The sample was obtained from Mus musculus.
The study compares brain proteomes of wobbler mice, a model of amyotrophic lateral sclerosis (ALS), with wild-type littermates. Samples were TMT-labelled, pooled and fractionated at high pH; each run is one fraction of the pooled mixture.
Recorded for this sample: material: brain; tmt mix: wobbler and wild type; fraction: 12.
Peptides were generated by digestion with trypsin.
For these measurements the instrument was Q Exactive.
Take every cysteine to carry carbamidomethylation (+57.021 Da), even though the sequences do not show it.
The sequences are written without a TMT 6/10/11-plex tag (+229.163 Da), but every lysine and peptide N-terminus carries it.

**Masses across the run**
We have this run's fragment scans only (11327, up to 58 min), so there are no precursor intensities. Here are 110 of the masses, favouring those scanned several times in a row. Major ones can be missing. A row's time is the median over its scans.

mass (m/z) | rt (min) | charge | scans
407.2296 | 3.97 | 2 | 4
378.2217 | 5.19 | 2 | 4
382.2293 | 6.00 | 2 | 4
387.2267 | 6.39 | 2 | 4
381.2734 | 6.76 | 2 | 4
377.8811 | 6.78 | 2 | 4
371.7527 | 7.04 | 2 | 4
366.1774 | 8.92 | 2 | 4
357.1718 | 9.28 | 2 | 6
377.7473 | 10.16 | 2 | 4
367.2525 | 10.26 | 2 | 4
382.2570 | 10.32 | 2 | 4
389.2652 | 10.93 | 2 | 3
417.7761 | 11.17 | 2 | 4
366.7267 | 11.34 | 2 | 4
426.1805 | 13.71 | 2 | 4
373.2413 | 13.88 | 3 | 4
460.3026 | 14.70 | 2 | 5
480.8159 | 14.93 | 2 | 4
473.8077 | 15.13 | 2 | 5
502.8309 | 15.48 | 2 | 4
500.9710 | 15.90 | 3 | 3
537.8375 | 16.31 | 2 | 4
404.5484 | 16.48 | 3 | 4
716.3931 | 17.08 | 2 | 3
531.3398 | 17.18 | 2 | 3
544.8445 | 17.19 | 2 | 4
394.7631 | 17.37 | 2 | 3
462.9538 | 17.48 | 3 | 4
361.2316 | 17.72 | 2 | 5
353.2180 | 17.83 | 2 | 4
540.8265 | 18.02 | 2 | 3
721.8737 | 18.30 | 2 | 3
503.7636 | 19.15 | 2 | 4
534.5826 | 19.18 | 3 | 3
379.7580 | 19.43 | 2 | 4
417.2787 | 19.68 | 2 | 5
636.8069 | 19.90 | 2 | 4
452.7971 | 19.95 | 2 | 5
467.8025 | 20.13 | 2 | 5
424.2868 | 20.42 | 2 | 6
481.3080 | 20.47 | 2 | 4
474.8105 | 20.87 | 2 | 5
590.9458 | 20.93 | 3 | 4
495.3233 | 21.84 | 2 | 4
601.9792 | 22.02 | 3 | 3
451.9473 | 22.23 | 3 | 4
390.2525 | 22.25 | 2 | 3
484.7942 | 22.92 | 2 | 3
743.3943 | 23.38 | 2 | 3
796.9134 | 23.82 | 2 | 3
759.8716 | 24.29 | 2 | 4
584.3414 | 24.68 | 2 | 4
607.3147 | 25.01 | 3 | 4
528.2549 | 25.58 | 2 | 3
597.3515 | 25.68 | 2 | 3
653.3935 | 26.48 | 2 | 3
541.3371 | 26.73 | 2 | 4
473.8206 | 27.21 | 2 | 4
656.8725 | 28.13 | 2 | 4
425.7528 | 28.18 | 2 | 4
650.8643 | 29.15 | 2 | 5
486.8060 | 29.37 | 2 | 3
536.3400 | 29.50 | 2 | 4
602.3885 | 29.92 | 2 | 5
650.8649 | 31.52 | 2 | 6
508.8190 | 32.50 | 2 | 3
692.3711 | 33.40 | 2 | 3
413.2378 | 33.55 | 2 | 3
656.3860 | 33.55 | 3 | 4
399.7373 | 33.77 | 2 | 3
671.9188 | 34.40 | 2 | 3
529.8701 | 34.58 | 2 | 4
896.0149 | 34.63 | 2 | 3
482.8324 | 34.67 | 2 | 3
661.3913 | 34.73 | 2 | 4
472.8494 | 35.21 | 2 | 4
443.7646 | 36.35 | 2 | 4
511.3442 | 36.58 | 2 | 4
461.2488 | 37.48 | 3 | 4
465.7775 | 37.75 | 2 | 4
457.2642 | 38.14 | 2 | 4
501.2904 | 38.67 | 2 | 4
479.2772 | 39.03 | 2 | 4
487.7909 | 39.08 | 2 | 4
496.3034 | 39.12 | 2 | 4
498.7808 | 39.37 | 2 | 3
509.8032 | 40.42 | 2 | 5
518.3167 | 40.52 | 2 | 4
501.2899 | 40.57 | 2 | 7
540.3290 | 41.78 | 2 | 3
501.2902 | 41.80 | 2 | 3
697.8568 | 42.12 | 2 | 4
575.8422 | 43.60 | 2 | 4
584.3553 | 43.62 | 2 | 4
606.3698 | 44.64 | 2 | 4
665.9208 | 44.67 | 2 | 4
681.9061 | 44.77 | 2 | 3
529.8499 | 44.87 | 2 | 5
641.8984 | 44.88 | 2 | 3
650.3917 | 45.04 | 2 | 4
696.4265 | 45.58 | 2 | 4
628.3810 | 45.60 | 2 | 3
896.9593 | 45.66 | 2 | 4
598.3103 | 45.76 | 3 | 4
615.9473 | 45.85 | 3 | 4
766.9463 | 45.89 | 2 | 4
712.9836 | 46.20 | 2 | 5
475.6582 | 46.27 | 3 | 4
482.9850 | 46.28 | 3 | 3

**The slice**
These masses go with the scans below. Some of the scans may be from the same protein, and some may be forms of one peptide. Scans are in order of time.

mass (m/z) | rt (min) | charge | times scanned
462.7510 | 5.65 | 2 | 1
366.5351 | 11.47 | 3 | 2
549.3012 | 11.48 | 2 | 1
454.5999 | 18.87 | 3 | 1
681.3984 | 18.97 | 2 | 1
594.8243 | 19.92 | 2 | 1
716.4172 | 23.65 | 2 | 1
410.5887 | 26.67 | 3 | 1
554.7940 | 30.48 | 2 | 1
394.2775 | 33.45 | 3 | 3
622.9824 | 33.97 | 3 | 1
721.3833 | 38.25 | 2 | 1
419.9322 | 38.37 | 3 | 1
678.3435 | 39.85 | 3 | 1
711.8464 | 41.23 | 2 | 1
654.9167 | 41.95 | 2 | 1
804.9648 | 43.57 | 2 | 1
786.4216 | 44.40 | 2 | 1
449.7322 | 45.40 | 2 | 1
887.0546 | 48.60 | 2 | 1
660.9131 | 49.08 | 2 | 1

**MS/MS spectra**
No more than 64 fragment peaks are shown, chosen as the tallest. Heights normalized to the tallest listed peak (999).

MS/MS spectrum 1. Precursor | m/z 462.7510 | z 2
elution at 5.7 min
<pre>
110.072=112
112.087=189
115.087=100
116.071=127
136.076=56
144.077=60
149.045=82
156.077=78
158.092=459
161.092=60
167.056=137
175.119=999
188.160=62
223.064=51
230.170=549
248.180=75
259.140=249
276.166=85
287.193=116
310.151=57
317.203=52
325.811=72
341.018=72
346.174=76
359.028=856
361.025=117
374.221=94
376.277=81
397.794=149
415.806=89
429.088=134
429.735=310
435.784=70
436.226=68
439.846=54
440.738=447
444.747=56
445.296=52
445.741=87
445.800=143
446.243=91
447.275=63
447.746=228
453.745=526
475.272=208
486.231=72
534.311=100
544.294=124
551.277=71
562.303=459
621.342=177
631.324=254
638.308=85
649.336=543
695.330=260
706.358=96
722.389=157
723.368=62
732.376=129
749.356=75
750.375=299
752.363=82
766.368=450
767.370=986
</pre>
First choice: GSTSSTR
Confidence: very high
From: Tyrosine-protein phosphatase non-receptor type substrate 1 (Sirpa, P97797)
Peak assignments:
<pre>
110.072=112 (n/a)
112.087=189 (immonium R-17)
115.087=100 (n/a)
116.071=127 (n/a)
136.076=56 (n/a)
144.077=60 (n/a)
149.045=82 (n/a)
156.077=78 (n/a)
158.092=459 (y1-17)
161.092=60 (n/a)
167.056=137 (n/a)
175.119=999 (y1)
188.160=62 (n/a)
223.064=51 (n/a)
230.170=549 (intact tag)
248.180=75 (n/a)
259.140=249 (y2-17)
276.166=85 (y2)
287.193=116 (b1)
310.151=57 (n/a)
317.203=52 (n/a)
325.811=72 (n/a)
341.018=72 (n/a)
346.174=76 (y3-17)
359.028=856 (n/a)
361.025=117 (n/a)
374.221=94 (b2)
376.277=81 (n/a)
397.794=149 (n/a)
415.806=89 (n/a)
429.088=134 (n/a)
429.735=310 (n/a)
435.784=70 (n/a)
436.226=68 (n/a)
439.846=54 (n/a)
440.738=447 (n/a)
444.747=56 (n/a)
445.296=52 (n/a)
445.741=87 (n/a)
445.800=143 (n/a)
446.243=91 (n/a)
447.275=63 (a3)
447.746=228 (n/a)
453.745=526 (precursor-18^2)
475.272=208 (b3)
486.231=72 (n/a)
534.311=100 (a4)
544.294=124 (b4-18)
551.277=71 (y5)
562.303=459 (b4)
621.342=177 (a5)
631.324=254 (b5-18)
638.308=85 (y6)
649.336=543 (b5)
695.330=260 (n/a)
706.358=96 (n/a)
722.389=157 (a6)
723.368=62 (n/a)
732.376=129 (b6-18)
749.356=75 (n/a)
750.375=299 (b6)
752.363=82 (n/a)
766.368=450 (n/a)
767.370=986 (n/a)
</pre>

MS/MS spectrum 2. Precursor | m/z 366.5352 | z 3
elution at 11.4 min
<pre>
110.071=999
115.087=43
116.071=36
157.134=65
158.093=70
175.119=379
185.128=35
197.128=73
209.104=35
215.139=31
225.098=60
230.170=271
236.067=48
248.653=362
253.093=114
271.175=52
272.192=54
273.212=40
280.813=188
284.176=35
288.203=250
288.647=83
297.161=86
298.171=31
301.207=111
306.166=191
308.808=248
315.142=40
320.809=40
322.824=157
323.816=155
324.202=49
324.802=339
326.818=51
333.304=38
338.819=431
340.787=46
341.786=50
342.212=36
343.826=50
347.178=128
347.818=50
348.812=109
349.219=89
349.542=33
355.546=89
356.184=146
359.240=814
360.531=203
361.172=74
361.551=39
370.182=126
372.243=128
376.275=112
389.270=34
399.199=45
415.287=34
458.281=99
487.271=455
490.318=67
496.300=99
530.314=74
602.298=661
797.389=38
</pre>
First choice: AADDHALR
Confidence: very high
From: Dual specificity calcium/calmodulin-dependent 3',5'-cyclic nucleotide phosphodiesterase 1B (Pde1b, Q01065)
Peak assignments:
<pre>
110.071=999 (immonium H)
115.087=43 (n/a)
116.071=36 (n/a)
157.134=65 (int(AL-28))
158.093=70 (y1-17)
175.119=379 (y1)
185.128=35 (int(AL))
197.128=73 (n/a)
209.104=35 (int(HA))
215.139=31 (n/a)
225.098=60 (int(DH-28))
230.170=271 (intact tag)
236.067=48 (n/a)
248.653=362 (y4^2)
253.093=114 (int(DH))
271.175=52 (y2-17)
272.192=54 (n/a)
273.212=40 (a1)
280.813=188 (n/a)
284.176=35 (n/a)
288.203=250 (y2)
288.647=83 (n/a)
297.161=86 (y5-18^2)
298.171=31 (n/a)
301.207=111 (b1)
306.166=191 (y5^2)
308.808=248 (n/a)
315.142=40 (n/a)
320.809=40 (n/a)
322.824=157 (n/a)
323.816=155 (n/a)
324.202=49 (n/a)
324.802=339 (n/a)
326.818=51 (n/a)
333.304=38 (n/a)
338.819=431 (n/a)
340.787=46 (n/a)
341.786=50 (n/a)
342.212=36 (y3-17)
343.826=50 (n/a)
347.178=128 (n/a)
347.818=50 (n/a)
348.812=109 (n/a)
349.219=89 (n/a)
349.542=33 (n/a)
355.546=89 (n/a)
356.184=146 (n/a)
359.240=814 (y3)
360.531=203 (precursor-18^3)
361.172=74 (n/a)
361.551=39 (n/a)
370.182=126 (b5^2)
372.243=128 (b2)
376.275=112 (n/a)
389.270=34 (n/a)
399.199=45 (y7^2)
415.287=34 (n/a)
458.281=99 (n/a)
487.271=455 (b3)
490.318=67 (n/a)
496.300=99 (y4)
530.314=74 (n/a)
602.298=661 (b4)
797.389=38 (y7)
</pre>

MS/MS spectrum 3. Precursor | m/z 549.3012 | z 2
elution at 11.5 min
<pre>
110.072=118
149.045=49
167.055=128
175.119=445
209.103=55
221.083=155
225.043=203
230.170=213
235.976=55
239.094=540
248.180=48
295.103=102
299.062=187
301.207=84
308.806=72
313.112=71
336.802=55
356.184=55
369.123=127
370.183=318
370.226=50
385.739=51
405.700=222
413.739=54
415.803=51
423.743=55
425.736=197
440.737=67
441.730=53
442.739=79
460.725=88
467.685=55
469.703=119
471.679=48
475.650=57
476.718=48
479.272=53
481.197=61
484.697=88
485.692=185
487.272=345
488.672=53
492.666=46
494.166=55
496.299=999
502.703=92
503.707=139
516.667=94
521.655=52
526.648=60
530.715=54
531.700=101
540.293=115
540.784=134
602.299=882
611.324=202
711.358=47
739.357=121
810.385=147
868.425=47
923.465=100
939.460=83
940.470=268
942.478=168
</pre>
The same neutral mass as scan 2, at another charge and at about the same time. The peaks in common include scan 2's b1, b3, b4, b5^2, y1 and y4.
First choice: AADDHALR
Confidence: very high
From: Dual specificity calcium/calmodulin-dependent 3',5'-cyclic nucleotide phosphodiesterase 1B (Pde1b, Q01065)
Peak assignments:
<pre>
110.072=118 (immonium H)
149.045=49 (n/a)
167.055=128 (n/a)
175.119=445 (y1)
209.103=55 (int(HA))
221.083=155 (n/a)
225.043=203 (n/a)
230.170=213 (intact tag)
235.976=55 (n/a)
239.094=540 (n/a)
248.180=48 (n/a)
295.103=102 (n/a)
299.062=187 (n/a)
301.207=84 (b1)
308.806=72 (n/a)
313.112=71 (n/a)
336.802=55 (n/a)
356.184=55 (n/a)
369.123=127 (n/a)
370.183=318 (b5^2)
370.226=50 (n/a)
385.739=51 (n/a)
405.700=222 (b6^2)
413.739=54 (n/a)
415.803=51 (n/a)
423.743=55 (n/a)
425.736=197 (n/a)
440.737=67 (n/a)
441.730=53 (n/a)
442.739=79 (n/a)
460.725=88 (n/a)
467.685=55 (n/a)
469.703=119 (n/a)
471.679=48 (n/a)
475.650=57 (n/a)
476.718=48 (n/a)
479.272=53 (y4-17)
481.197=61 (n/a)
484.697=88 (n/a)
485.692=185 (n/a)
487.272=345 (b3)
488.672=53 (n/a)
492.666=46 (n/a)
494.166=55 (n/a)
496.299=999 (y4)
502.703=92 (n/a)
503.707=139 (n/a)
516.667=94 (n/a)
521.655=52 (n/a)
526.648=60 (n/a)
530.715=54 (n/a)
531.700=101 (n/a)
540.293=115 (precursor-18^2)
540.784=134 (precursor-17^2)
602.299=882 (b4)
611.324=202 (y5)
711.358=47 (a5)
739.357=121 (b5)
810.385=147 (b6)
868.425=47 (n/a)
923.465=100 (n/a)
939.460=83 (n/a)
940.470=268 (n/a)
942.478=168 (n/a)
</pre>

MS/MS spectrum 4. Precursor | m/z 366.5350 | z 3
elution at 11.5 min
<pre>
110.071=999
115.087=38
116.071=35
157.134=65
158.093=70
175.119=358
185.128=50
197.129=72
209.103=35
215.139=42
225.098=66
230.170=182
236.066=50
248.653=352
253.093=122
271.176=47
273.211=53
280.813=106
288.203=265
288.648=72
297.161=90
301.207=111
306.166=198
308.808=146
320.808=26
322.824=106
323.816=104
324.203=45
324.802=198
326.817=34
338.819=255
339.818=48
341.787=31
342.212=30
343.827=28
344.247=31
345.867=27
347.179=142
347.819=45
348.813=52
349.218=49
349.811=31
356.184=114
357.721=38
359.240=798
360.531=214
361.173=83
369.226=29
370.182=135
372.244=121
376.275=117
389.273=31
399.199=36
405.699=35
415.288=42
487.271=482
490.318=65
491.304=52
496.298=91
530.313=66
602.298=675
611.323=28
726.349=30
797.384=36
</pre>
Same precursor as scan 2 and at about the same time. The peaks in common include that scan's y1, y2, y3, y4, y4^2, y5^2, y7 and y7^2.
First choice: AADDHALR
Confidence: very high
From: Dual specificity calcium/calmodulin-dependent 3',5'-cyclic nucleotide phosphodiesterase 1B (Pde1b, Q01065)
Peak assignments:
<pre>
110.071=999 (immonium H)
115.087=38 (n/a)
116.071=35 (n/a)
157.134=65 (int(AL-28))
158.093=70 (y1-17)
175.119=358 (y1)
185.128=50 (int(AL))
197.129=72 (n/a)
209.103=35 (int(HA))
215.139=42 (n/a)
225.098=66 (int(DH-28))
230.170=182 (intact tag)
236.066=50 (n/a)
248.653=352 (y4^2)
253.093=122 (int(DH))
271.176=47 (y2-17)
273.211=53 (a1)
280.813=106 (n/a)
288.203=265 (y2)
288.648=72 (n/a)
297.161=90 (y5-18^2)
301.207=111 (b1)
306.166=198 (y5^2)
308.808=146 (n/a)
320.808=26 (n/a)
322.824=106 (n/a)
323.816=104 (n/a)
324.203=45 (n/a)
324.802=198 (n/a)
326.817=34 (n/a)
338.819=255 (n/a)
339.818=48 (n/a)
341.787=31 (n/a)
342.212=30 (y3-17)
343.827=28 (n/a)
344.247=31 (a2)
345.867=27 (n/a)
347.179=142 (n/a)
347.819=45 (n/a)
348.813=52 (n/a)
349.218=49 (n/a)
349.811=31 (n/a)
356.184=114 (n/a)
357.721=38 (n/a)
359.240=798 (y3)
360.531=214 (precursor-18^3)
361.173=83 (b5-18^2)
369.226=29 (n/a)
370.182=135 (b5^2)
372.244=121 (b2)
376.275=117 (n/a)
389.273=31 (n/a)
399.199=36 (y7^2)
405.699=35 (b6^2)
415.288=42 (n/a)
487.271=482 (b3)
490.318=65 (n/a)
491.304=52 (n/a)
496.298=91 (y4)
530.313=66 (n/a)
602.298=675 (b4)
611.323=28 (y5)
726.349=30 (y6)
797.384=36 (y7)
</pre>

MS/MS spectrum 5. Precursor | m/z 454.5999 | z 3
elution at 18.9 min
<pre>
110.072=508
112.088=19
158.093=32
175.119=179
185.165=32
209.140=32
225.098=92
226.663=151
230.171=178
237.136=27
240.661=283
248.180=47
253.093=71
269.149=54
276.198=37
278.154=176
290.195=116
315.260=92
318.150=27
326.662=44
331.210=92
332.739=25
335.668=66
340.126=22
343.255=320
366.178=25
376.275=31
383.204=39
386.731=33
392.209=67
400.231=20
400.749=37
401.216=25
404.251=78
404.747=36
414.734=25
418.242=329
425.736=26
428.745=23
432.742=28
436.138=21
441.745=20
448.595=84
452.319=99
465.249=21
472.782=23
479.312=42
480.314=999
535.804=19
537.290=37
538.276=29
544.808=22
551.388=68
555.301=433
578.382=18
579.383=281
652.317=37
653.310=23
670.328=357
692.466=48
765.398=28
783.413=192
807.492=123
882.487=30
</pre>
First choice: IHVIDHSGVR
Confidence: very high
From: Tubulin-folding cofactor B (Tbcb, Q9D1E6)
Peak assignments:
<pre>
110.072=508 (immonium H)
112.088=19 (immonium R-17)
158.093=32 (y1-17)
175.119=179 (y1)
185.165=32 (n/a)
209.140=32 (int(HV-28))
225.098=92 (int(HS))
226.663=151 (n/a)
230.171=178 (intact tag)
237.136=27 (int(HV))
240.661=283 (b2^2)
248.180=47 (n/a)
253.093=71 (int(DH))
269.149=54 (y5-18^2)
276.198=37 (n/a)
278.154=176 (y5^2)
290.195=116 (b3^2)
315.260=92 (a1)
318.150=27 (n/a)
326.662=44 (y6-18^2)
331.210=92 (y3)
332.739=25 (n/a)
335.668=66 (y6^2)
340.126=22 (int(DHS))
343.255=320 (b1)
366.178=25 (int(IDH))
376.275=31 (n/a)
383.204=39 (y7-18^2)
386.731=33 (n/a)
392.209=67 (y7^2)
400.231=20 (y4-18)
400.749=37 (n/a)
401.216=25 (y4-17)
404.251=78 (b5^2)
404.747=36 (n/a)
414.734=25 (n/a)
418.242=329 (y4)
425.736=26 (n/a)
428.745=23 (n/a)
432.742=28 (y8-18^2)
436.138=21 (n/a)
441.745=20 (y8^2)
448.595=84 (precursor-18^3)
452.319=99 (a2)
465.249=21 (int(HVID))
472.782=23 (b6^2)
479.312=42 (n/a)
480.314=999 (b2)
535.804=19 (b8-18^2)
537.290=37 (y5-18)
538.276=29 (y5-17)
544.808=22 (b8^2)
551.388=68 (a3)
555.301=433 (y5)
578.382=18 (n/a)
579.383=281 (b3)
652.317=37 (y6-18)
653.310=23 (n/a)
670.328=357 (y6)
692.466=48 (b4)
765.398=28 (y7-18)
783.413=192 (y7)
807.492=123 (b5)
882.487=30 (y8)
</pre>

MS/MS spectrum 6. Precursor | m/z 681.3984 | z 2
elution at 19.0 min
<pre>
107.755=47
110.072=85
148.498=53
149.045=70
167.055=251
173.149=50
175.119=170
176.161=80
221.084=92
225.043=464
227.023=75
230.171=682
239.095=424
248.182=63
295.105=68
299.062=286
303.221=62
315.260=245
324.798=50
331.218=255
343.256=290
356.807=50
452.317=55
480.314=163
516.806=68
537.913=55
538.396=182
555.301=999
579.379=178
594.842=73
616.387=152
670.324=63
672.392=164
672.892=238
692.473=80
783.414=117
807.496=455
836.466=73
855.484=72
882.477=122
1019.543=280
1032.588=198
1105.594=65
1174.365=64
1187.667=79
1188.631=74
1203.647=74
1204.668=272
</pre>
The same neutral mass as scan 5, at another charge and at about the same time. The peaks in common include that scan's b3, b4, b5, y1, y5, y6, y7 and y8.
First choice: IHVIDHSGVR
Confidence: very high
From: Tubulin-folding cofactor B (Tbcb, Q9D1E6)
Peak assignments:
<pre>
107.755=47 (n/a)
110.072=85 (immonium H)
148.498=53 (n/a)
149.045=70 (n/a)
167.055=251 (n/a)
173.149=50 (n/a)
175.119=170 (y1)
176.161=80 (n/a)
221.084=92 (n/a)
225.043=464 (n/a)
227.023=75 (n/a)
230.171=682 (intact tag)
239.095=424 (n/a)
248.182=63 (n/a)
295.105=68 (n/a)
299.062=286 (n/a)
303.221=62 (n/a)
315.260=245 (a1)
324.798=50 (n/a)
331.218=255 (n/a)
343.256=290 (b1)
356.807=50 (n/a)
452.317=55 (a2)
480.314=163 (b2)
516.806=68 (n/a)
537.913=55 (n/a)
538.396=182 (n/a)
555.301=999 (y5)
579.379=178 (b3)
594.842=73 (n/a)
616.387=152 (n/a)
670.324=63 (y6)
672.392=164 (precursor-18^2)
672.892=238 (precursor-17^2)
692.473=80 (b4)
783.414=117 (y7)
807.496=455 (b5)
836.466=73 (n/a)
855.484=72 (n/a)
882.477=122 (y8)
1019.543=280 (y9)
1032.588=198 (n/a)
1105.594=65 (n/a)
1174.365=64 (n/a)
1187.667=79 (b9)
1188.631=74 (n/a)
1203.647=74 (n/a)
1204.668=272 (n/a)
</pre>

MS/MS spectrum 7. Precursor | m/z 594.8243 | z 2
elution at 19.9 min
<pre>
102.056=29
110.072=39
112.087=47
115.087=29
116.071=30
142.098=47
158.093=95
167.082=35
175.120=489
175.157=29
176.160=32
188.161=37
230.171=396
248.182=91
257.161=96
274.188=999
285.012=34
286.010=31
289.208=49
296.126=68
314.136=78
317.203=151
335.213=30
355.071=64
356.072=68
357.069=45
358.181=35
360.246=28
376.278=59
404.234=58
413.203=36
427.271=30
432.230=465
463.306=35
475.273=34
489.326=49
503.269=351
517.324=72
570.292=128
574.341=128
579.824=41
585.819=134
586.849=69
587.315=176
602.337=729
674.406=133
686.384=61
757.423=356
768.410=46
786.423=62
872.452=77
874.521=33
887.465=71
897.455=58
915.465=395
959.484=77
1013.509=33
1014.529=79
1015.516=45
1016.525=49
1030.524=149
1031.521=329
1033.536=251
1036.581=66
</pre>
First choice: SDAVPSEVR
Confidence: very high
From: Dual specificity calcium/calmodulin-dependent 3',5'-cyclic nucleotide phosphodiesterase 1B (Pde1b, Q01065) (or a close relative)
Peak assignments:
<pre>
102.056=29 (immonium E)
110.072=39 (n/a)
112.087=47 (immonium R-17)
115.087=29 (n/a)
116.071=30 (n/a)
142.098=47 (n/a)
158.093=95 (y1-17)
167.082=35 (n/a)
175.120=489 (y1)
175.157=29 (n/a)
176.160=32 (n/a)
188.161=37 (n/a)
230.171=396 (intact tag)
248.182=91 (n/a)
257.161=96 (y2-17)
274.188=999 (y2)
285.012=34 (n/a)
286.010=31 (n/a)
289.208=49 (a1)
296.126=68 (int(PSE-18))
314.136=78 (int(PSE))
317.203=151 (b1)
335.213=30 (n/a)
355.071=64 (n/a)
356.072=68 (n/a)
357.069=45 (n/a)
358.181=35 (n/a)
360.246=28 (n/a)
376.278=59 (n/a)
404.234=58 (a2)
413.203=36 (int(VPSE))
427.271=30 (n/a)
432.230=465 (b2)
463.306=35 (n/a)
475.273=34 (a3)
489.326=49 (n/a)
503.269=351 (b3)
517.324=72 (n/a)
570.292=128 (y5-17)
574.341=128 (a4)
579.824=41 (n/a)
585.819=134 (precursor-18^2)
586.849=69 (n/a)
587.315=176 (y5)
602.337=729 (b4)
674.406=133 (n/a)
686.384=61 (y6)
757.423=356 (y7)
768.410=46 (b6-18)
786.423=62 (b6)
872.452=77 (y8)
874.521=33 (n/a)
887.465=71 (a7)
897.455=58 (b7-18)
915.465=395 (b7)
959.484=77 (n/a)
1013.509=33 (n/a)
1014.529=79 (b8)
1015.516=45 (n/a)
1016.525=49 (n/a)
1030.524=149 (n/a)
1031.521=329 (n/a)
1033.536=251 (n/a)
1036.581=66 (n/a)
</pre>

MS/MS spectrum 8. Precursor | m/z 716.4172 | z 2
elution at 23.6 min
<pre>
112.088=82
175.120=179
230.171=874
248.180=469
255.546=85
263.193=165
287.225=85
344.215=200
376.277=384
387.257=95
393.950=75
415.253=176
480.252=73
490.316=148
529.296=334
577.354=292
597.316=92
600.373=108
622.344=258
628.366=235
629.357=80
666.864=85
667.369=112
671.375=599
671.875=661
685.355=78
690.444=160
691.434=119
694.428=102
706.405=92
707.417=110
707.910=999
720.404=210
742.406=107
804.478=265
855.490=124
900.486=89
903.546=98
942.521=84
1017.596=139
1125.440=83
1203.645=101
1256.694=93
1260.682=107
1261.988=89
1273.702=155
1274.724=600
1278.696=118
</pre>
First choice: NANVNLSNK
Confidence: very high
From: 480-kDa ankyrinG (Ank3, W6PPR4)
Peak assignments:
<pre>
112.088=82 (n/a)
175.120=179 (n/a)
230.171=874 (intact tag)
248.180=469 (n/a)
255.546=85 (n/a)
263.193=165 (n/a)
287.225=85 (n/a)
344.215=200 (b1)
376.277=384 (y1)
387.257=95 (a2)
393.950=75 (n/a)
415.253=176 (b2)
480.252=73 (n/a)
490.316=148 (y2)
529.296=334 (b3)
577.354=292 (y3)
597.316=92 (n/a)
600.373=108 (a4)
622.344=258 (n/a)
628.366=235 (b4)
629.357=80 (n/a)
666.864=85 (n/a)
667.369=112 (n/a)
671.375=599 (n/a)
671.875=661 (n/a)
685.355=78 (n/a)
690.444=160 (y4)
691.434=119 (n/a)
694.428=102 (n/a)
706.405=92 (n/a)
707.417=110 (precursor-18^2)
707.910=999 (precursor-17^2)
720.404=210 (n/a)
742.406=107 (b5)
804.478=265 (y5)
855.490=124 (b6)
900.486=89 (n/a)
903.546=98 (y6)
942.521=84 (b7)
1017.596=139 (y7)
1125.440=83 (n/a)
1203.645=101 (n/a)
1256.694=93 (n/a)
1260.682=107 (n/a)
1261.988=89 (n/a)
1273.702=155 (n/a)
1274.724=600 (n/a)
1278.696=118 (n/a)
</pre>

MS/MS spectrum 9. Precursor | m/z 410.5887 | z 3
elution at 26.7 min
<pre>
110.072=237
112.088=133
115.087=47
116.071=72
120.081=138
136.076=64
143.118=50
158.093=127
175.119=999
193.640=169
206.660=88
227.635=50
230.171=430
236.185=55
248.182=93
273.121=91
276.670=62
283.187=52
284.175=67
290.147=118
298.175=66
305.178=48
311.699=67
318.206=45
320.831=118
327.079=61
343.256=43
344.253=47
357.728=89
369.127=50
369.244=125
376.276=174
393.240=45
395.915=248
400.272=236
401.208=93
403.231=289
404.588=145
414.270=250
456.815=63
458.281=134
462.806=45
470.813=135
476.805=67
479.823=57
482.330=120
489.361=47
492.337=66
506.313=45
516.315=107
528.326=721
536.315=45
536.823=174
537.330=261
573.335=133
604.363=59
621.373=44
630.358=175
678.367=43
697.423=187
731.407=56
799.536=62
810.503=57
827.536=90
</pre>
First choice: RLTGGLLDR
Confidence: very high
From: 480-kDa ankyrinG (Ank3, W6PPR4)
Peak assignments:
<pre>
110.072=237 (n/a)
112.088=133 (immonium R-17)
115.087=47 (n/a)
116.071=72 (n/a)
120.081=138 (n/a)
136.076=64 (n/a)
143.118=50 (n/a)
158.093=127 (y1-17)
175.119=999 (y1)
193.640=169 (b1^2)
206.660=88 (n/a)
227.635=50 (n/a)
230.171=430 (intact tag)
236.185=55 (n/a)
248.182=93 (n/a)
273.121=91 (y2-17)
276.670=62 (n/a)
283.187=52 (n/a)
284.175=67 (n/a)
290.147=118 (y2)
298.175=66 (n/a)
305.178=48 (n/a)
311.699=67 (n/a)
318.206=45 (n/a)
320.831=118 (n/a)
327.079=61 (n/a)
343.256=43 (n/a)
344.253=47 (n/a)
357.728=89 (b5^2)
369.127=50 (n/a)
369.244=125 (n/a)
376.276=174 (n/a)
393.240=45 (n/a)
395.915=248 (n/a)
400.272=236 (n/a)
401.208=93 (n/a)
403.231=289 (y3)
404.588=145 (precursor-18^3)
414.270=250 (b6^2)
456.815=63 (n/a)
458.281=134 (n/a)
462.806=45 (n/a)
470.813=135 (b7^2)
476.805=67 (n/a)
479.823=57 (n/a)
482.330=120 (b2-17)
489.361=47 (n/a)
492.337=66 (n/a)
506.313=45 (n/a)
516.315=107 (y4)
528.326=721 (b8^2)
536.315=45 (n/a)
536.823=174 (n/a)
537.330=261 (n/a)
573.335=133 (y5)
604.363=59 (n/a)
621.373=44 (n/a)
630.358=175 (y6)
678.367=43 (n/a)
697.423=187 (b5-17)
731.407=56 (y7)
799.536=62 (a6)
810.503=57 (b6-17)
827.536=90 (b6)
</pre>

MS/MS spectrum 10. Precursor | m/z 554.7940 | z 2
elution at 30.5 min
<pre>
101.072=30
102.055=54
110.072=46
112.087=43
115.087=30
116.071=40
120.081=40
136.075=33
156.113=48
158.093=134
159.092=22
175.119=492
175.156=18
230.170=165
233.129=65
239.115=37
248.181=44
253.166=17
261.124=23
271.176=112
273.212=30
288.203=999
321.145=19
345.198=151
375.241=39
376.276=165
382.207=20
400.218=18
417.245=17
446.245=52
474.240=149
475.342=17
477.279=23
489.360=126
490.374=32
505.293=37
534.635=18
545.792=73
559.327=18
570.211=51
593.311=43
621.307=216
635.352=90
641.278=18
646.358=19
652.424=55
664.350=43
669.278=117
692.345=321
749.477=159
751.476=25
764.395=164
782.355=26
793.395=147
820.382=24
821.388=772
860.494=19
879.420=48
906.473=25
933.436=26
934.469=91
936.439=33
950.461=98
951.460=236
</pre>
First choice: DEFAELR
Confidence: very high
From: Dual specificity calcium/calmodulin-dependent 3',5'-cyclic nucleotide phosphodiesterase 1B (Pde1b, Q01065)
Peak assignments:
<pre>
101.072=30 (n/a)
102.055=54 (immonium E)
110.072=46 (n/a)
112.087=43 (immonium R-17)
115.087=30 (n/a)
116.071=40 (n/a)
120.081=40 (immonium F)
136.075=33 (n/a)
156.113=48 (n/a)
158.093=134 (y1-17)
159.092=22 (n/a)
175.119=492 (y1)
175.156=18 (n/a)
230.170=165 (intact tag)
233.129=65 (n/a)
239.115=37 (n/a)
248.181=44 (n/a)
253.166=17 (n/a)
261.124=23 (n/a)
271.176=112 (y2-17)
273.212=30 (n/a)
288.203=999 (y2)
321.145=19 (n/a)
345.198=151 (b1)
375.241=39 (n/a)
376.276=165 (n/a)
382.207=20 (n/a)
400.218=18 (y3-17)
417.245=17 (y3)
446.245=52 (a2)
474.240=149 (b2)
475.342=17 (n/a)
477.279=23 (n/a)
489.360=126 (n/a)
490.374=32 (n/a)
505.293=37 (n/a)
534.635=18 (n/a)
545.792=73 (precursor-18^2)
559.327=18 (n/a)
570.211=51 (n/a)
593.311=43 (a3)
621.307=216 (b3)
635.352=90 (y5)
641.278=18 (n/a)
646.358=19 (n/a)
652.424=55 (n/a)
664.350=43 (a4)
669.278=117 (n/a)
692.345=321 (b4)
749.477=159 (n/a)
751.476=25 (n/a)
764.395=164 (y6)
782.355=26 (n/a)
793.395=147 (a5)
820.382=24 (n/a)
821.388=772 (b5)
860.494=19 (n/a)
879.420=48 (n/a)
906.473=25 (a6)
933.436=26 (n/a)
934.469=91 (b6)
936.439=33 (n/a)
950.461=98 (n/a)
951.460=236 (n/a)
</pre>

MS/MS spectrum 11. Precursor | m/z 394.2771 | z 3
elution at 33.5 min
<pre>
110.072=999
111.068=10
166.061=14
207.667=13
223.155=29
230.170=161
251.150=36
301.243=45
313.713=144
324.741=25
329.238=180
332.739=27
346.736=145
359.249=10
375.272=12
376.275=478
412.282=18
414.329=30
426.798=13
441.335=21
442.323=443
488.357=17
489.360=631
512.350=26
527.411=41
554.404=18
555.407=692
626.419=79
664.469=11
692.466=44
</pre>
First choice: no peptide assigned

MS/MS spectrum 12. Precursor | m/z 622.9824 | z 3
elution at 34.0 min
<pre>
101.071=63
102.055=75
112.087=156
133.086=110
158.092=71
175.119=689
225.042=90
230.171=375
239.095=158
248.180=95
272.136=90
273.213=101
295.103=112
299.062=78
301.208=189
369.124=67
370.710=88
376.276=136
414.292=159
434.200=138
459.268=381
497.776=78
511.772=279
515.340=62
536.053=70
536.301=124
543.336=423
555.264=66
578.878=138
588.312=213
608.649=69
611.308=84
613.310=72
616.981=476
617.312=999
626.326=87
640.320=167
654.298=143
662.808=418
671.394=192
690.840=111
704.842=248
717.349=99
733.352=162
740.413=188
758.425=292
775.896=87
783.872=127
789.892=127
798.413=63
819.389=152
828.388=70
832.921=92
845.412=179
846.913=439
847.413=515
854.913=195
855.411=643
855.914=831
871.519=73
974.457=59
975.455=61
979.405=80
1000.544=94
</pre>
First choice: AIEQSIEQEEGLNR with a sodium ion in place of a proton (+21.982 Da); the site is not settled
Confidence: high
From: Syntaxin-1B (Stx1b, P61264)
Peak assignments:
<pre>
101.071=63 (immonium Q)
102.055=75 (immonium E)
112.087=156 (immonium R-17)
133.086=110 (n/a)
158.092=71 (y1-17)
175.119=689 (y1)
225.042=90 (n/a)
230.171=375 (intact tag)
239.095=158 (n/a)
248.180=95 (n/a)
272.136=90 (y2-17)
273.213=101 (a1)
295.103=112 (n/a)
299.062=78 (n/a)
301.208=189 (b1)
369.124=67 (n/a)
370.710=88 (n/a)
376.276=136 (n/a)
414.292=159 (b2)
434.200=138 (n/a)
459.268=381 (y4)
497.776=78 (n/a)
511.772=279 (n/a)
515.340=62 (a3)
536.053=70 (n/a)
536.301=124 (n/a)
543.336=423 (b3)
555.264=66 (y9^2)
578.878=138 (n/a)
588.312=213 (y5)
608.649=69 (n/a)
611.308=84 (n/a)
613.310=72 (n/a)
616.981=476 (precursor-18^3)
617.312=999 (precursor-17^3)
626.326=87 (n/a)
640.320=167 (n/a)
654.298=143 (y11-17^2)
662.808=418 (y11^2)
671.394=192 (b4)
690.840=111 (n/a)
704.842=248 (n/a)
717.349=99 (y6)
733.352=162 (n/a)
740.413=188 (b5-18)
758.425=292 (b5)
775.896=87 (n/a)
783.872=127 (y13^2)
789.892=127 (n/a)
798.413=63 (n/a)
819.389=152 (n/a)
828.388=70 (y7-17)
832.921=92 (n/a)
845.412=179 (y7)
846.913=439 (n/a)
847.413=515 (n/a)
854.913=195 (n/a)
855.411=643 (n/a)
855.914=831 (n/a)
871.519=73 (n/a)
974.457=59 (n/a)
975.455=61 (n/a)
979.405=80 (y8-17)
1000.544=94 (n/a)
</pre>

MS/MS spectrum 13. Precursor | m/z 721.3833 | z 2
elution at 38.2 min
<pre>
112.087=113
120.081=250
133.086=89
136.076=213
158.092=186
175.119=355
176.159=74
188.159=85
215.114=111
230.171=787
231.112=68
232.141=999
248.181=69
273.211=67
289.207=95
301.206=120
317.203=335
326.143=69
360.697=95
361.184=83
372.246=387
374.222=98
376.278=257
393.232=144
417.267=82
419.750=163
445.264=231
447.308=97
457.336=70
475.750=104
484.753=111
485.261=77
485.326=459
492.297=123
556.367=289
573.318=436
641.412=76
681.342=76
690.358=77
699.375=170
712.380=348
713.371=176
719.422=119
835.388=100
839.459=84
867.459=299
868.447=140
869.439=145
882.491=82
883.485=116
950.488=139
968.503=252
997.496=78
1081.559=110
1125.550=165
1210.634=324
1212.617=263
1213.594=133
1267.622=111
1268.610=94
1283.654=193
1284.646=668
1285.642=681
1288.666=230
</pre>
First choice: SGAQFFTLEGR
Confidence: very high
From: 480-kDa ankyrinG (Ank3, W6PPR4)
Peak assignments:
<pre>
112.087=113 (immonium R-17)
120.081=250 (immonium F)
133.086=89 (n/a)
136.076=213 (n/a)
158.092=186 (y1-17)
175.119=355 (y1)
176.159=74 (n/a)
188.159=85 (n/a)
215.114=111 (y2-17)
230.171=787 (intact tag)
231.112=68 (n/a)
232.141=999 (y2)
248.181=69 (n/a)
273.211=67 (n/a)
289.207=95 (a1)
301.206=120 (n/a)
317.203=335 (b1)
326.143=69 (n/a)
360.697=95 (n/a)
361.184=83 (y3)
372.246=387 (n/a)
374.222=98 (b2)
376.278=257 (n/a)
393.232=144 (n/a)
417.267=82 (a3)
419.750=163 (n/a)
445.264=231 (b3)
447.308=97 (n/a)
457.336=70 (n/a)
475.750=104 (n/a)
484.753=111 (n/a)
485.261=77 (n/a)
485.326=459 (n/a)
492.297=123 (n/a)
556.367=289 (n/a)
573.318=436 (b4)
641.412=76 (n/a)
681.342=76 (n/a)
690.358=77 (n/a)
699.375=170 (n/a)
712.380=348 (precursor-18^2)
713.371=176 (n/a)
719.422=119 (n/a)
835.388=100 (n/a)
839.459=84 (a6)
867.459=299 (b6)
868.447=140 (n/a)
869.439=145 (y7)
882.491=82 (n/a)
883.485=116 (n/a)
950.488=139 (b7-18)
968.503=252 (b7)
997.496=78 (y8)
1081.559=110 (n/a)
1125.550=165 (y10)
1210.634=324 (b9)
1212.617=263 (n/a)
1213.594=133 (n/a)
1267.622=111 (n/a)
1268.610=94 (n/a)
1283.654=193 (n/a)
1284.646=668 (n/a)
1285.642=681 (n/a)
1288.666=230 (n/a)
</pre>

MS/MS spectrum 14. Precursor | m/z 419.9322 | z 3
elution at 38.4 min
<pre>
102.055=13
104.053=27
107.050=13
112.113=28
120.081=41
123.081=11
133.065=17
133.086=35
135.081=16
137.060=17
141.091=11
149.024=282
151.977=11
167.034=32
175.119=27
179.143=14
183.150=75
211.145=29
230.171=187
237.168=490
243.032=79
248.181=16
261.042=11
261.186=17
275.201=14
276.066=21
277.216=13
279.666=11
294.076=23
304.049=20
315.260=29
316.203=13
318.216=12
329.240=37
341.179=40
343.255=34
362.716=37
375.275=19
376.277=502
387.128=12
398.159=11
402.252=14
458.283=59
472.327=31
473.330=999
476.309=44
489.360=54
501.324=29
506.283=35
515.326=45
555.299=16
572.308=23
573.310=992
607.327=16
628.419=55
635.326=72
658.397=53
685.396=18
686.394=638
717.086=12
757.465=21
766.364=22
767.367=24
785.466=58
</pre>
First choice: IDDLVPK
Confidence: high
From: Alpha-1,3/1,6-mannosyltransferase ALG2 (Alg2, Q9DBE8)
Peak assignments:
<pre>
102.055=13 (n/a)
104.053=27 (n/a)
107.050=13 (n/a)
112.113=28 (n/a)
120.081=41 (n/a)
123.081=11 (n/a)
133.065=17 (n/a)
133.086=35 (n/a)
135.081=16 (n/a)
137.060=17 (n/a)
141.091=11 (n/a)
149.024=282 (n/a)
151.977=11 (n/a)
167.034=32 (n/a)
175.119=27 (n/a)
179.143=14 (n/a)
183.150=75 (n/a)
211.145=29 (n/a)
230.171=187 (intact tag)
237.168=490 (y2^2)
243.032=79 (n/a)
248.181=16 (n/a)
261.042=11 (n/a)
261.186=17 (n/a)
275.201=14 (n/a)
276.066=21 (n/a)
277.216=13 (n/a)
279.666=11 (n/a)
294.076=23 (n/a)
304.049=20 (n/a)
315.260=29 (a1)
316.203=13 (n/a)
318.216=12 (n/a)
329.240=37 (n/a)
341.179=40 (n/a)
343.255=34 (b1)
362.716=37 (n/a)
375.275=19 (n/a)
376.277=502 (y1)
387.128=12 (n/a)
398.159=11 (n/a)
402.252=14 (n/a)
458.283=59 (b2)
472.327=31 (n/a)
473.330=999 (y2)
476.309=44 (n/a)
489.360=54 (n/a)
501.324=29 (n/a)
506.283=35 (n/a)
515.326=45 (n/a)
555.299=16 (b3-18)
572.308=23 (n/a)
573.310=992 (b3)
607.327=16 (n/a)
628.419=55 (n/a)
635.326=72 (n/a)
658.397=53 (a4)
685.396=18 (n/a)
686.394=638 (b4)
717.086=12 (n/a)
757.465=21 (a5)
766.364=22 (n/a)
767.367=24 (n/a)
785.466=58 (b5)
</pre>

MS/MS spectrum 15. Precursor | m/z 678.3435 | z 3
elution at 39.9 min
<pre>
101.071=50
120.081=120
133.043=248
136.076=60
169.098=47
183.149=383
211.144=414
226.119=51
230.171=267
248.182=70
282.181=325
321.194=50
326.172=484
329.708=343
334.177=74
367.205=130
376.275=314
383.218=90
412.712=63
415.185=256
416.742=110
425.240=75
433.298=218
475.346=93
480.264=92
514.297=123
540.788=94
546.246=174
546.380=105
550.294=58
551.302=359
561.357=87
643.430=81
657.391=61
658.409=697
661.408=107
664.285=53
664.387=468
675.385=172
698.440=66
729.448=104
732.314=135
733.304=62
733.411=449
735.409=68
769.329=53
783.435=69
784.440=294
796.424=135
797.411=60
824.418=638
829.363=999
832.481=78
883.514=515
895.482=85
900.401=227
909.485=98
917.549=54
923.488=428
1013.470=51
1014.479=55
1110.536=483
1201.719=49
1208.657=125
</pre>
First choice: SYALCVPLAPGEGCGPR
Confidence: very high
From: UMP-CMP kinase 2, mitochondrial (Cmpk2, Q3U5Q7)
Peak assignments:
<pre>
101.071=50 (n/a)
120.081=120 (n/a)
133.043=248 (immonium C(cam))
136.076=60 (immonium Y)
169.098=47 (n/a)
183.149=383 (n/a)
211.144=414 (n/a)
226.119=51 (int(APG))
230.171=267 (intact tag)
248.182=70 (n/a)
282.181=325 (int(PLA))
321.194=50 (n/a)
326.172=484 (n/a)
329.708=343 (n/a)
334.177=74 (n/a)
367.205=130 (n/a)
376.275=314 (n/a)
383.218=90 (n/a)
412.712=63 (n/a)
415.185=256 (y8^2)
416.742=110 (n/a)
425.240=75 (n/a)
433.298=218 (n/a)
475.346=93 (n/a)
480.264=92 (b2)
514.297=123 (n/a)
540.788=94 (n/a)
546.246=174 (y5)
546.380=105 (n/a)
550.294=58 (n/a)
551.302=359 (b3)
561.357=87 (n/a)
643.430=81 (n/a)
657.391=61 (n/a)
658.409=697 (n/a)
661.408=107 (n/a)
664.285=53 (n/a)
664.387=468 (b4)
675.385=172 (n/a)
698.440=66 (n/a)
729.448=104 (n/a)
732.314=135 (y7)
733.304=62 (n/a)
733.411=449 (n/a)
735.409=68 (n/a)
769.329=53 (n/a)
783.435=69 (n/a)
784.440=294 (n/a)
796.424=135 (a5)
797.411=60 (n/a)
824.418=638 (b5)
829.363=999 (y8)
832.481=78 (n/a)
883.514=515 (n/a)
895.482=85 (n/a)
900.401=227 (y9)
909.485=98 (n/a)
917.549=54 (n/a)
923.488=428 (b6)
1013.470=51 (n/a)
1014.479=55 (n/a)
1110.536=483 (y11)
1201.719=49 (n/a)
1208.657=125 (n/a)
</pre>

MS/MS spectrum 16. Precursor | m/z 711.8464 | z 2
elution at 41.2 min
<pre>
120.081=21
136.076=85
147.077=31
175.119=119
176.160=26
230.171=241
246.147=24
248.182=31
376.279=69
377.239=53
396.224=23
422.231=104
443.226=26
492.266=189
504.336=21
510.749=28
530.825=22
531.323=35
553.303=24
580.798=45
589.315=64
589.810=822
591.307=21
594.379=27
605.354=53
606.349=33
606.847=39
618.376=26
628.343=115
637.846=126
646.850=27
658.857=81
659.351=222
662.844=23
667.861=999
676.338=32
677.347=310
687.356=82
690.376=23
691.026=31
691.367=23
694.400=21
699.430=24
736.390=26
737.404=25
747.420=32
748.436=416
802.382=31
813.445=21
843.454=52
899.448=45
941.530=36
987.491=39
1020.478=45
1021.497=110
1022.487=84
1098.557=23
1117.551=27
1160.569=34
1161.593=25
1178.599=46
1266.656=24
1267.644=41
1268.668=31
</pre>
First choice: no confident match

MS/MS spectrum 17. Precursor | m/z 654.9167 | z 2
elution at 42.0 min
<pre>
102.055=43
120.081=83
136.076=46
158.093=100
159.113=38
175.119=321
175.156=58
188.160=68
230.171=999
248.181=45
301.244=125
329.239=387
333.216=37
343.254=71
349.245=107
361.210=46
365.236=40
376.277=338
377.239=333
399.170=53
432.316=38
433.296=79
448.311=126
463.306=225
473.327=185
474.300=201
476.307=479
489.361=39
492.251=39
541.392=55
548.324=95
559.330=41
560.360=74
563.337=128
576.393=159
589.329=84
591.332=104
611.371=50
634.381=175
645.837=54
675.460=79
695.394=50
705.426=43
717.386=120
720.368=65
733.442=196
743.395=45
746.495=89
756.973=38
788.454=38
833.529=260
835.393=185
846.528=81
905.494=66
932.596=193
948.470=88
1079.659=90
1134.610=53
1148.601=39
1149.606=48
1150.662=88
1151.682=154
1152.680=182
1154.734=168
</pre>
First choice: FVSAVLSK
Confidence: very high
From: NACHT and WD repeat domain-containing protein 2 (Nwd2, Q6P5U7)
Peak assignments:
<pre>
102.055=43 (n/a)
120.081=83 (immonium F)
136.076=46 (n/a)
158.093=100 (n/a)
159.113=38 (n/a)
175.119=321 (n/a)
175.156=58 (n/a)
188.160=68 (n/a)
230.171=999 (intact tag)
248.181=45 (n/a)
301.244=125 (n/a)
329.239=387 (n/a)
333.216=37 (n/a)
343.254=71 (n/a)
349.245=107 (a1)
361.210=46 (n/a)
365.236=40 (y5-17^2)
376.277=338 (y1)
377.239=333 (b1)
399.170=53 (n/a)
432.316=38 (n/a)
433.296=79 (n/a)
448.311=126 (a2)
463.306=225 (y2)
473.327=185 (n/a)
474.300=201 (n/a)
476.307=479 (b2)
489.361=39 (n/a)
492.251=39 (n/a)
541.392=55 (n/a)
548.324=95 (n/a)
559.330=41 (n/a)
560.360=74 (n/a)
563.337=128 (b3)
576.393=159 (y3)
589.329=84 (n/a)
591.332=104 (n/a)
611.371=50 (n/a)
634.381=175 (b4)
645.837=54 (n/a)
675.460=79 (y4)
695.394=50 (n/a)
705.426=43 (n/a)
717.386=120 (n/a)
720.368=65 (n/a)
733.442=196 (b5)
743.395=45 (n/a)
746.495=89 (y5)
756.973=38 (n/a)
788.454=38 (n/a)
833.529=260 (y6)
835.393=185 (n/a)
846.528=81 (b6)
905.494=66 (n/a)
932.596=193 (y7)
948.470=88 (n/a)
1079.659=90 (n/a)
1134.610=53 (n/a)
1148.601=39 (n/a)
1149.606=48 (n/a)
1150.662=88 (n/a)
1151.682=154 (n/a)
1152.680=182 (n/a)
1154.734=168 (n/a)
</pre>
Likely also present: MMLDDIVSR/2 at m/z 654.85, with y1 175.119, y4 474.300, b2 492.251, y5 589.329, b5 835.393, b6 948.470

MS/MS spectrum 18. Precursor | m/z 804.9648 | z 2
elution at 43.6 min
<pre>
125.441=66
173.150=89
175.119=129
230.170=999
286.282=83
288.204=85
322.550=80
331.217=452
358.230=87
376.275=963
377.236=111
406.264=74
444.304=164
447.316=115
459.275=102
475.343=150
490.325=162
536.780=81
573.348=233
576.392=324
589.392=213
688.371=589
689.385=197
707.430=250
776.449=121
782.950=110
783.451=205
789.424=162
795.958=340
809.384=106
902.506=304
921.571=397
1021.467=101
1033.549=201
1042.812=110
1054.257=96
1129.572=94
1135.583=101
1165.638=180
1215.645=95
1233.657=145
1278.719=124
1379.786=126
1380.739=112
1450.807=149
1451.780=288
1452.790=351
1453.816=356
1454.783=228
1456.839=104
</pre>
First choice: TIEDTLMTVK
Confidence: very high
From: Arfaptin-1 (Arfip1, G5E8V9)
Peak assignments:
<pre>
125.441=66 (n/a)
173.150=89 (n/a)
175.119=129 (n/a)
230.170=999 (intact tag)
286.282=83 (n/a)
288.204=85 (n/a)
322.550=80 (n/a)
331.217=452 (b1)
358.230=87 (n/a)
376.275=963 (y1)
377.236=111 (n/a)
406.264=74 (n/a)
444.304=164 (b2)
447.316=115 (n/a)
459.275=102 (n/a)
475.343=150 (y2)
490.325=162 (n/a)
536.780=81 (n/a)
573.348=233 (b3)
576.392=324 (y3)
589.392=213 (n/a)
688.371=589 (b4)
689.385=197 (n/a)
707.430=250 (y4)
776.449=121 (n/a)
782.950=110 (n/a)
783.451=205 (n/a)
789.424=162 (b5)
795.958=340 (precursor-18^2)
809.384=106 (n/a)
902.506=304 (b6)
921.571=397 (y6)
1021.467=101 (n/a)
1033.549=201 (b7)
1042.812=110 (n/a)
1054.257=96 (n/a)
1129.572=94 (n/a)
1135.583=101 (n/a)
1165.638=180 (y8)
1215.645=95 (b9-18)
1233.657=145 (b9)
1278.719=124 (y9)
1379.786=126 (n/a)
1380.739=112 (n/a)
1450.807=149 (n/a)
1451.780=288 (n/a)
1452.790=351 (n/a)
1453.816=356 (n/a)
1454.783=228 (n/a)
1456.839=104 (n/a)
</pre>

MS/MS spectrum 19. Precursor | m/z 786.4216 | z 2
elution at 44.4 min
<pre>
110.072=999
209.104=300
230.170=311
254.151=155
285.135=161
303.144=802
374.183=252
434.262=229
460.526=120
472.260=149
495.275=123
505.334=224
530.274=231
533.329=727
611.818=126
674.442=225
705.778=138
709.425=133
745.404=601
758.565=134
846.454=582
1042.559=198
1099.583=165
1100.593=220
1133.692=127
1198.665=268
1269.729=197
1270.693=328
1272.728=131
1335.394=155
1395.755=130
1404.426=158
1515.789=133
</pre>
First choice: unknown

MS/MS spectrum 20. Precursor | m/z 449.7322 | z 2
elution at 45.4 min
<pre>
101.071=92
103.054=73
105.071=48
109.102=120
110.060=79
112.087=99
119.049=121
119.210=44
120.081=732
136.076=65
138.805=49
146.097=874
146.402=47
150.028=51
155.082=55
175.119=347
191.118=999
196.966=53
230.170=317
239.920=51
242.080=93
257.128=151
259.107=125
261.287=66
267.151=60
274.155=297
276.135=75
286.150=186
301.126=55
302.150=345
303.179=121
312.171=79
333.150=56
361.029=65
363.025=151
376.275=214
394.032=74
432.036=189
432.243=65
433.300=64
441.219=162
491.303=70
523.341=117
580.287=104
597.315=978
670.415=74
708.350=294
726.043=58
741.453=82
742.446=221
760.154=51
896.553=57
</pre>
First choice: unidentified

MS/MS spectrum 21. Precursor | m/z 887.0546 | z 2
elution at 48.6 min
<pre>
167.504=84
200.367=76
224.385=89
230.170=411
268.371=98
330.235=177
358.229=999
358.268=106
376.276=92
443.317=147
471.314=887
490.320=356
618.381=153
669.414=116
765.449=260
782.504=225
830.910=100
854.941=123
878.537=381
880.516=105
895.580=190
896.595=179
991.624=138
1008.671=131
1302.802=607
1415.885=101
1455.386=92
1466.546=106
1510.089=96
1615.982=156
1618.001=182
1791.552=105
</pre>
First choice: QLPTLILFQGGK
Confidence: very high
From: Thioredoxin-related transmembrane protein 2 (Tmx2, Q9D710)
Peak assignments:
<pre>
167.504=84 (n/a)
200.367=76 (n/a)
224.385=89 (n/a)
230.170=411 (intact tag)
268.371=98 (n/a)
330.235=177 (a1)
358.229=999 (b1)
358.268=106 (y1-18)
376.276=92 (y1)
443.317=147 (a2)
471.314=887 (b2)
490.320=356 (y3)
618.381=153 (y4)
669.414=116 (b4)
765.449=260 (y5)
782.504=225 (b5)
830.910=100 (n/a)
854.941=123 (n/a)
878.537=381 (y6)
880.516=105 (n/a)
895.580=190 (b6)
896.595=179 (n/a)
991.624=138 (y7)
1008.671=131 (b7)
1302.802=607 (y10)
1415.885=101 (y11)
1455.386=92 (n/a)
1466.546=106 (n/a)
1510.089=96 (n/a)
1615.982=156 (n/a)
1618.001=182 (n/a)
1791.552=105 (n/a)
</pre>

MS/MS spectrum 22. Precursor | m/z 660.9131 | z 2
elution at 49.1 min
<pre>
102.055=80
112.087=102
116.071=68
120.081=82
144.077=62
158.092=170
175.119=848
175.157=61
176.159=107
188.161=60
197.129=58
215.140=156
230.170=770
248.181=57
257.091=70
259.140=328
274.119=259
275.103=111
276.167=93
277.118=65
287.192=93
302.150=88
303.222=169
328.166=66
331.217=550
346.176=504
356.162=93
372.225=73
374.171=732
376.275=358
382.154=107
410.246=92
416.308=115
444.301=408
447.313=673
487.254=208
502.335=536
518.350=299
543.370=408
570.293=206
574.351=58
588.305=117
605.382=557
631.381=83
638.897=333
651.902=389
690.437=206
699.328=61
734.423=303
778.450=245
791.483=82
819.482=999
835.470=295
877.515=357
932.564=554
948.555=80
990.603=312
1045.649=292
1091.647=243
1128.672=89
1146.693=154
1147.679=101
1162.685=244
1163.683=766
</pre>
First choice: TIVFELLTR
Confidence: high
From: Dual specificity calcium/calmodulin-dependent 3',5'-cyclic nucleotide phosphodiesterase 1B (Pde1b, Q01065)
Peak assignments:
<pre>
102.055=80 (immonium E)
112.087=102 (immonium R-17)
116.071=68 (n/a)
120.081=82 (immonium F)
144.077=62 (n/a)
158.092=170 (y1-17)
175.119=848 (y1)
175.157=61 (n/a)
176.159=107 (n/a)
188.161=60 (n/a)
197.129=58 (int(LT-18))
215.140=156 (int(LT))
230.170=770 (intact tag)
248.181=57 (n/a)
257.091=70 (n/a)
259.140=328 (y2-17)
274.119=259 (n/a)
275.103=111 (n/a)
276.167=93 (y2)
277.118=65 (int(FE))
287.192=93 (n/a)
302.150=88 (n/a)
303.222=169 (a1)
328.166=66 (n/a)
331.217=550 (b1)
346.176=504 (n/a)
356.162=93 (n/a)
372.225=73 (y3-17)
374.171=732 (n/a)
376.275=358 (n/a)
382.154=107 (n/a)
410.246=92 (n/a)
416.308=115 (a2)
444.301=408 (b2)
447.313=673 (n/a)
487.254=208 (n/a)
502.335=536 (y4)
518.350=299 (n/a)
543.370=408 (b3)
570.293=206 (n/a)
574.351=58 (n/a)
588.305=117 (n/a)
605.382=557 (n/a)
631.381=83 (y5)
638.897=333 (n/a)
651.902=389 (precursor-18^2)
690.437=206 (b4)
699.328=61 (n/a)
734.423=303 (n/a)
778.450=245 (y6)
791.483=82 (a5)
819.482=999 (b5)
835.470=295 (n/a)
877.515=357 (y7)
932.564=554 (b6)
948.555=80 (n/a)
990.603=312 (y8)
1045.649=292 (b7)
1091.647=243 (n/a)
1128.672=89 (n/a)
1146.693=154 (b8)
1147.679=101 (n/a)
1162.685=244 (n/a)
1163.683=766 (n/a)
</pre>

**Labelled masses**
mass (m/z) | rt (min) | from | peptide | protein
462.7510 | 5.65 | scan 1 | GSTSSTR | Sirpa
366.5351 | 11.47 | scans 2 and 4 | AADDHALR | Pde1b
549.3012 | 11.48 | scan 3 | AADDHALR | Pde1b
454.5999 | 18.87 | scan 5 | IHVIDHSGVR | Tbcb
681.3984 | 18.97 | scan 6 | IHVIDHSGVR | Tbcb
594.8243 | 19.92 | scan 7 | SDAVPSEVR | Pde1b (or a close relative)
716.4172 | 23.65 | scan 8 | NANVNLSNK | Ank3
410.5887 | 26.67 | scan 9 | RLTGGLLDR | Ank3
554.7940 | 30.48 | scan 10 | DEFAELR | Pde1b
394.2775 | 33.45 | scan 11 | unlabelled | -
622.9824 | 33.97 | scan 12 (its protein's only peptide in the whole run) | AIEQSIEQEEGLNR + a sodium ion in place of a proton (+21.982 Da) (site open) | Stx1b (rests on one peptide)
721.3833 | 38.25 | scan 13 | SGAQFFTLEGR | Ank3
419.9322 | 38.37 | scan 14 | IDDLVPK | Alg2
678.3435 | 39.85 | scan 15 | SYALCVPLAPGEGCGPR | Cmpk2
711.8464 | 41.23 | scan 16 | unlabelled | -
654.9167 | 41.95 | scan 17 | FVSAVLSK | Nwd2
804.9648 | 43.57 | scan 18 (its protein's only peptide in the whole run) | TIEDTLMTVK | Arfip1 (rests on one peptide)
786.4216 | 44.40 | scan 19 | unlabelled | -
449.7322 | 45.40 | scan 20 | unlabelled | -
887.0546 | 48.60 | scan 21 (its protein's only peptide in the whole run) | QLPTLILFQGGK | Tmx2 (rests on one peptide)
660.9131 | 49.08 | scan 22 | TIVFELLTR | Pde1b

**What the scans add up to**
- Scans 2, 3, 4, 7, 10 and 22: 4 peptides of Dual specificity calcium/calmodulin-dependent 3',5'-cyclic nucleotide phosphodiesterase 1B (Pde1b, Q01065). These scans cover residues 89-97, 173-189 and 317-323 of its 535 residues. 1 of the peptides could also come from a close relative.
- Scans 8, 9 and 13: 3 peptides of 480-kDa ankyrinG (Ank3, W6PPR4). These scans cover residues 687-695, 3471-3481 and 4172-4180 of its 4332 residues.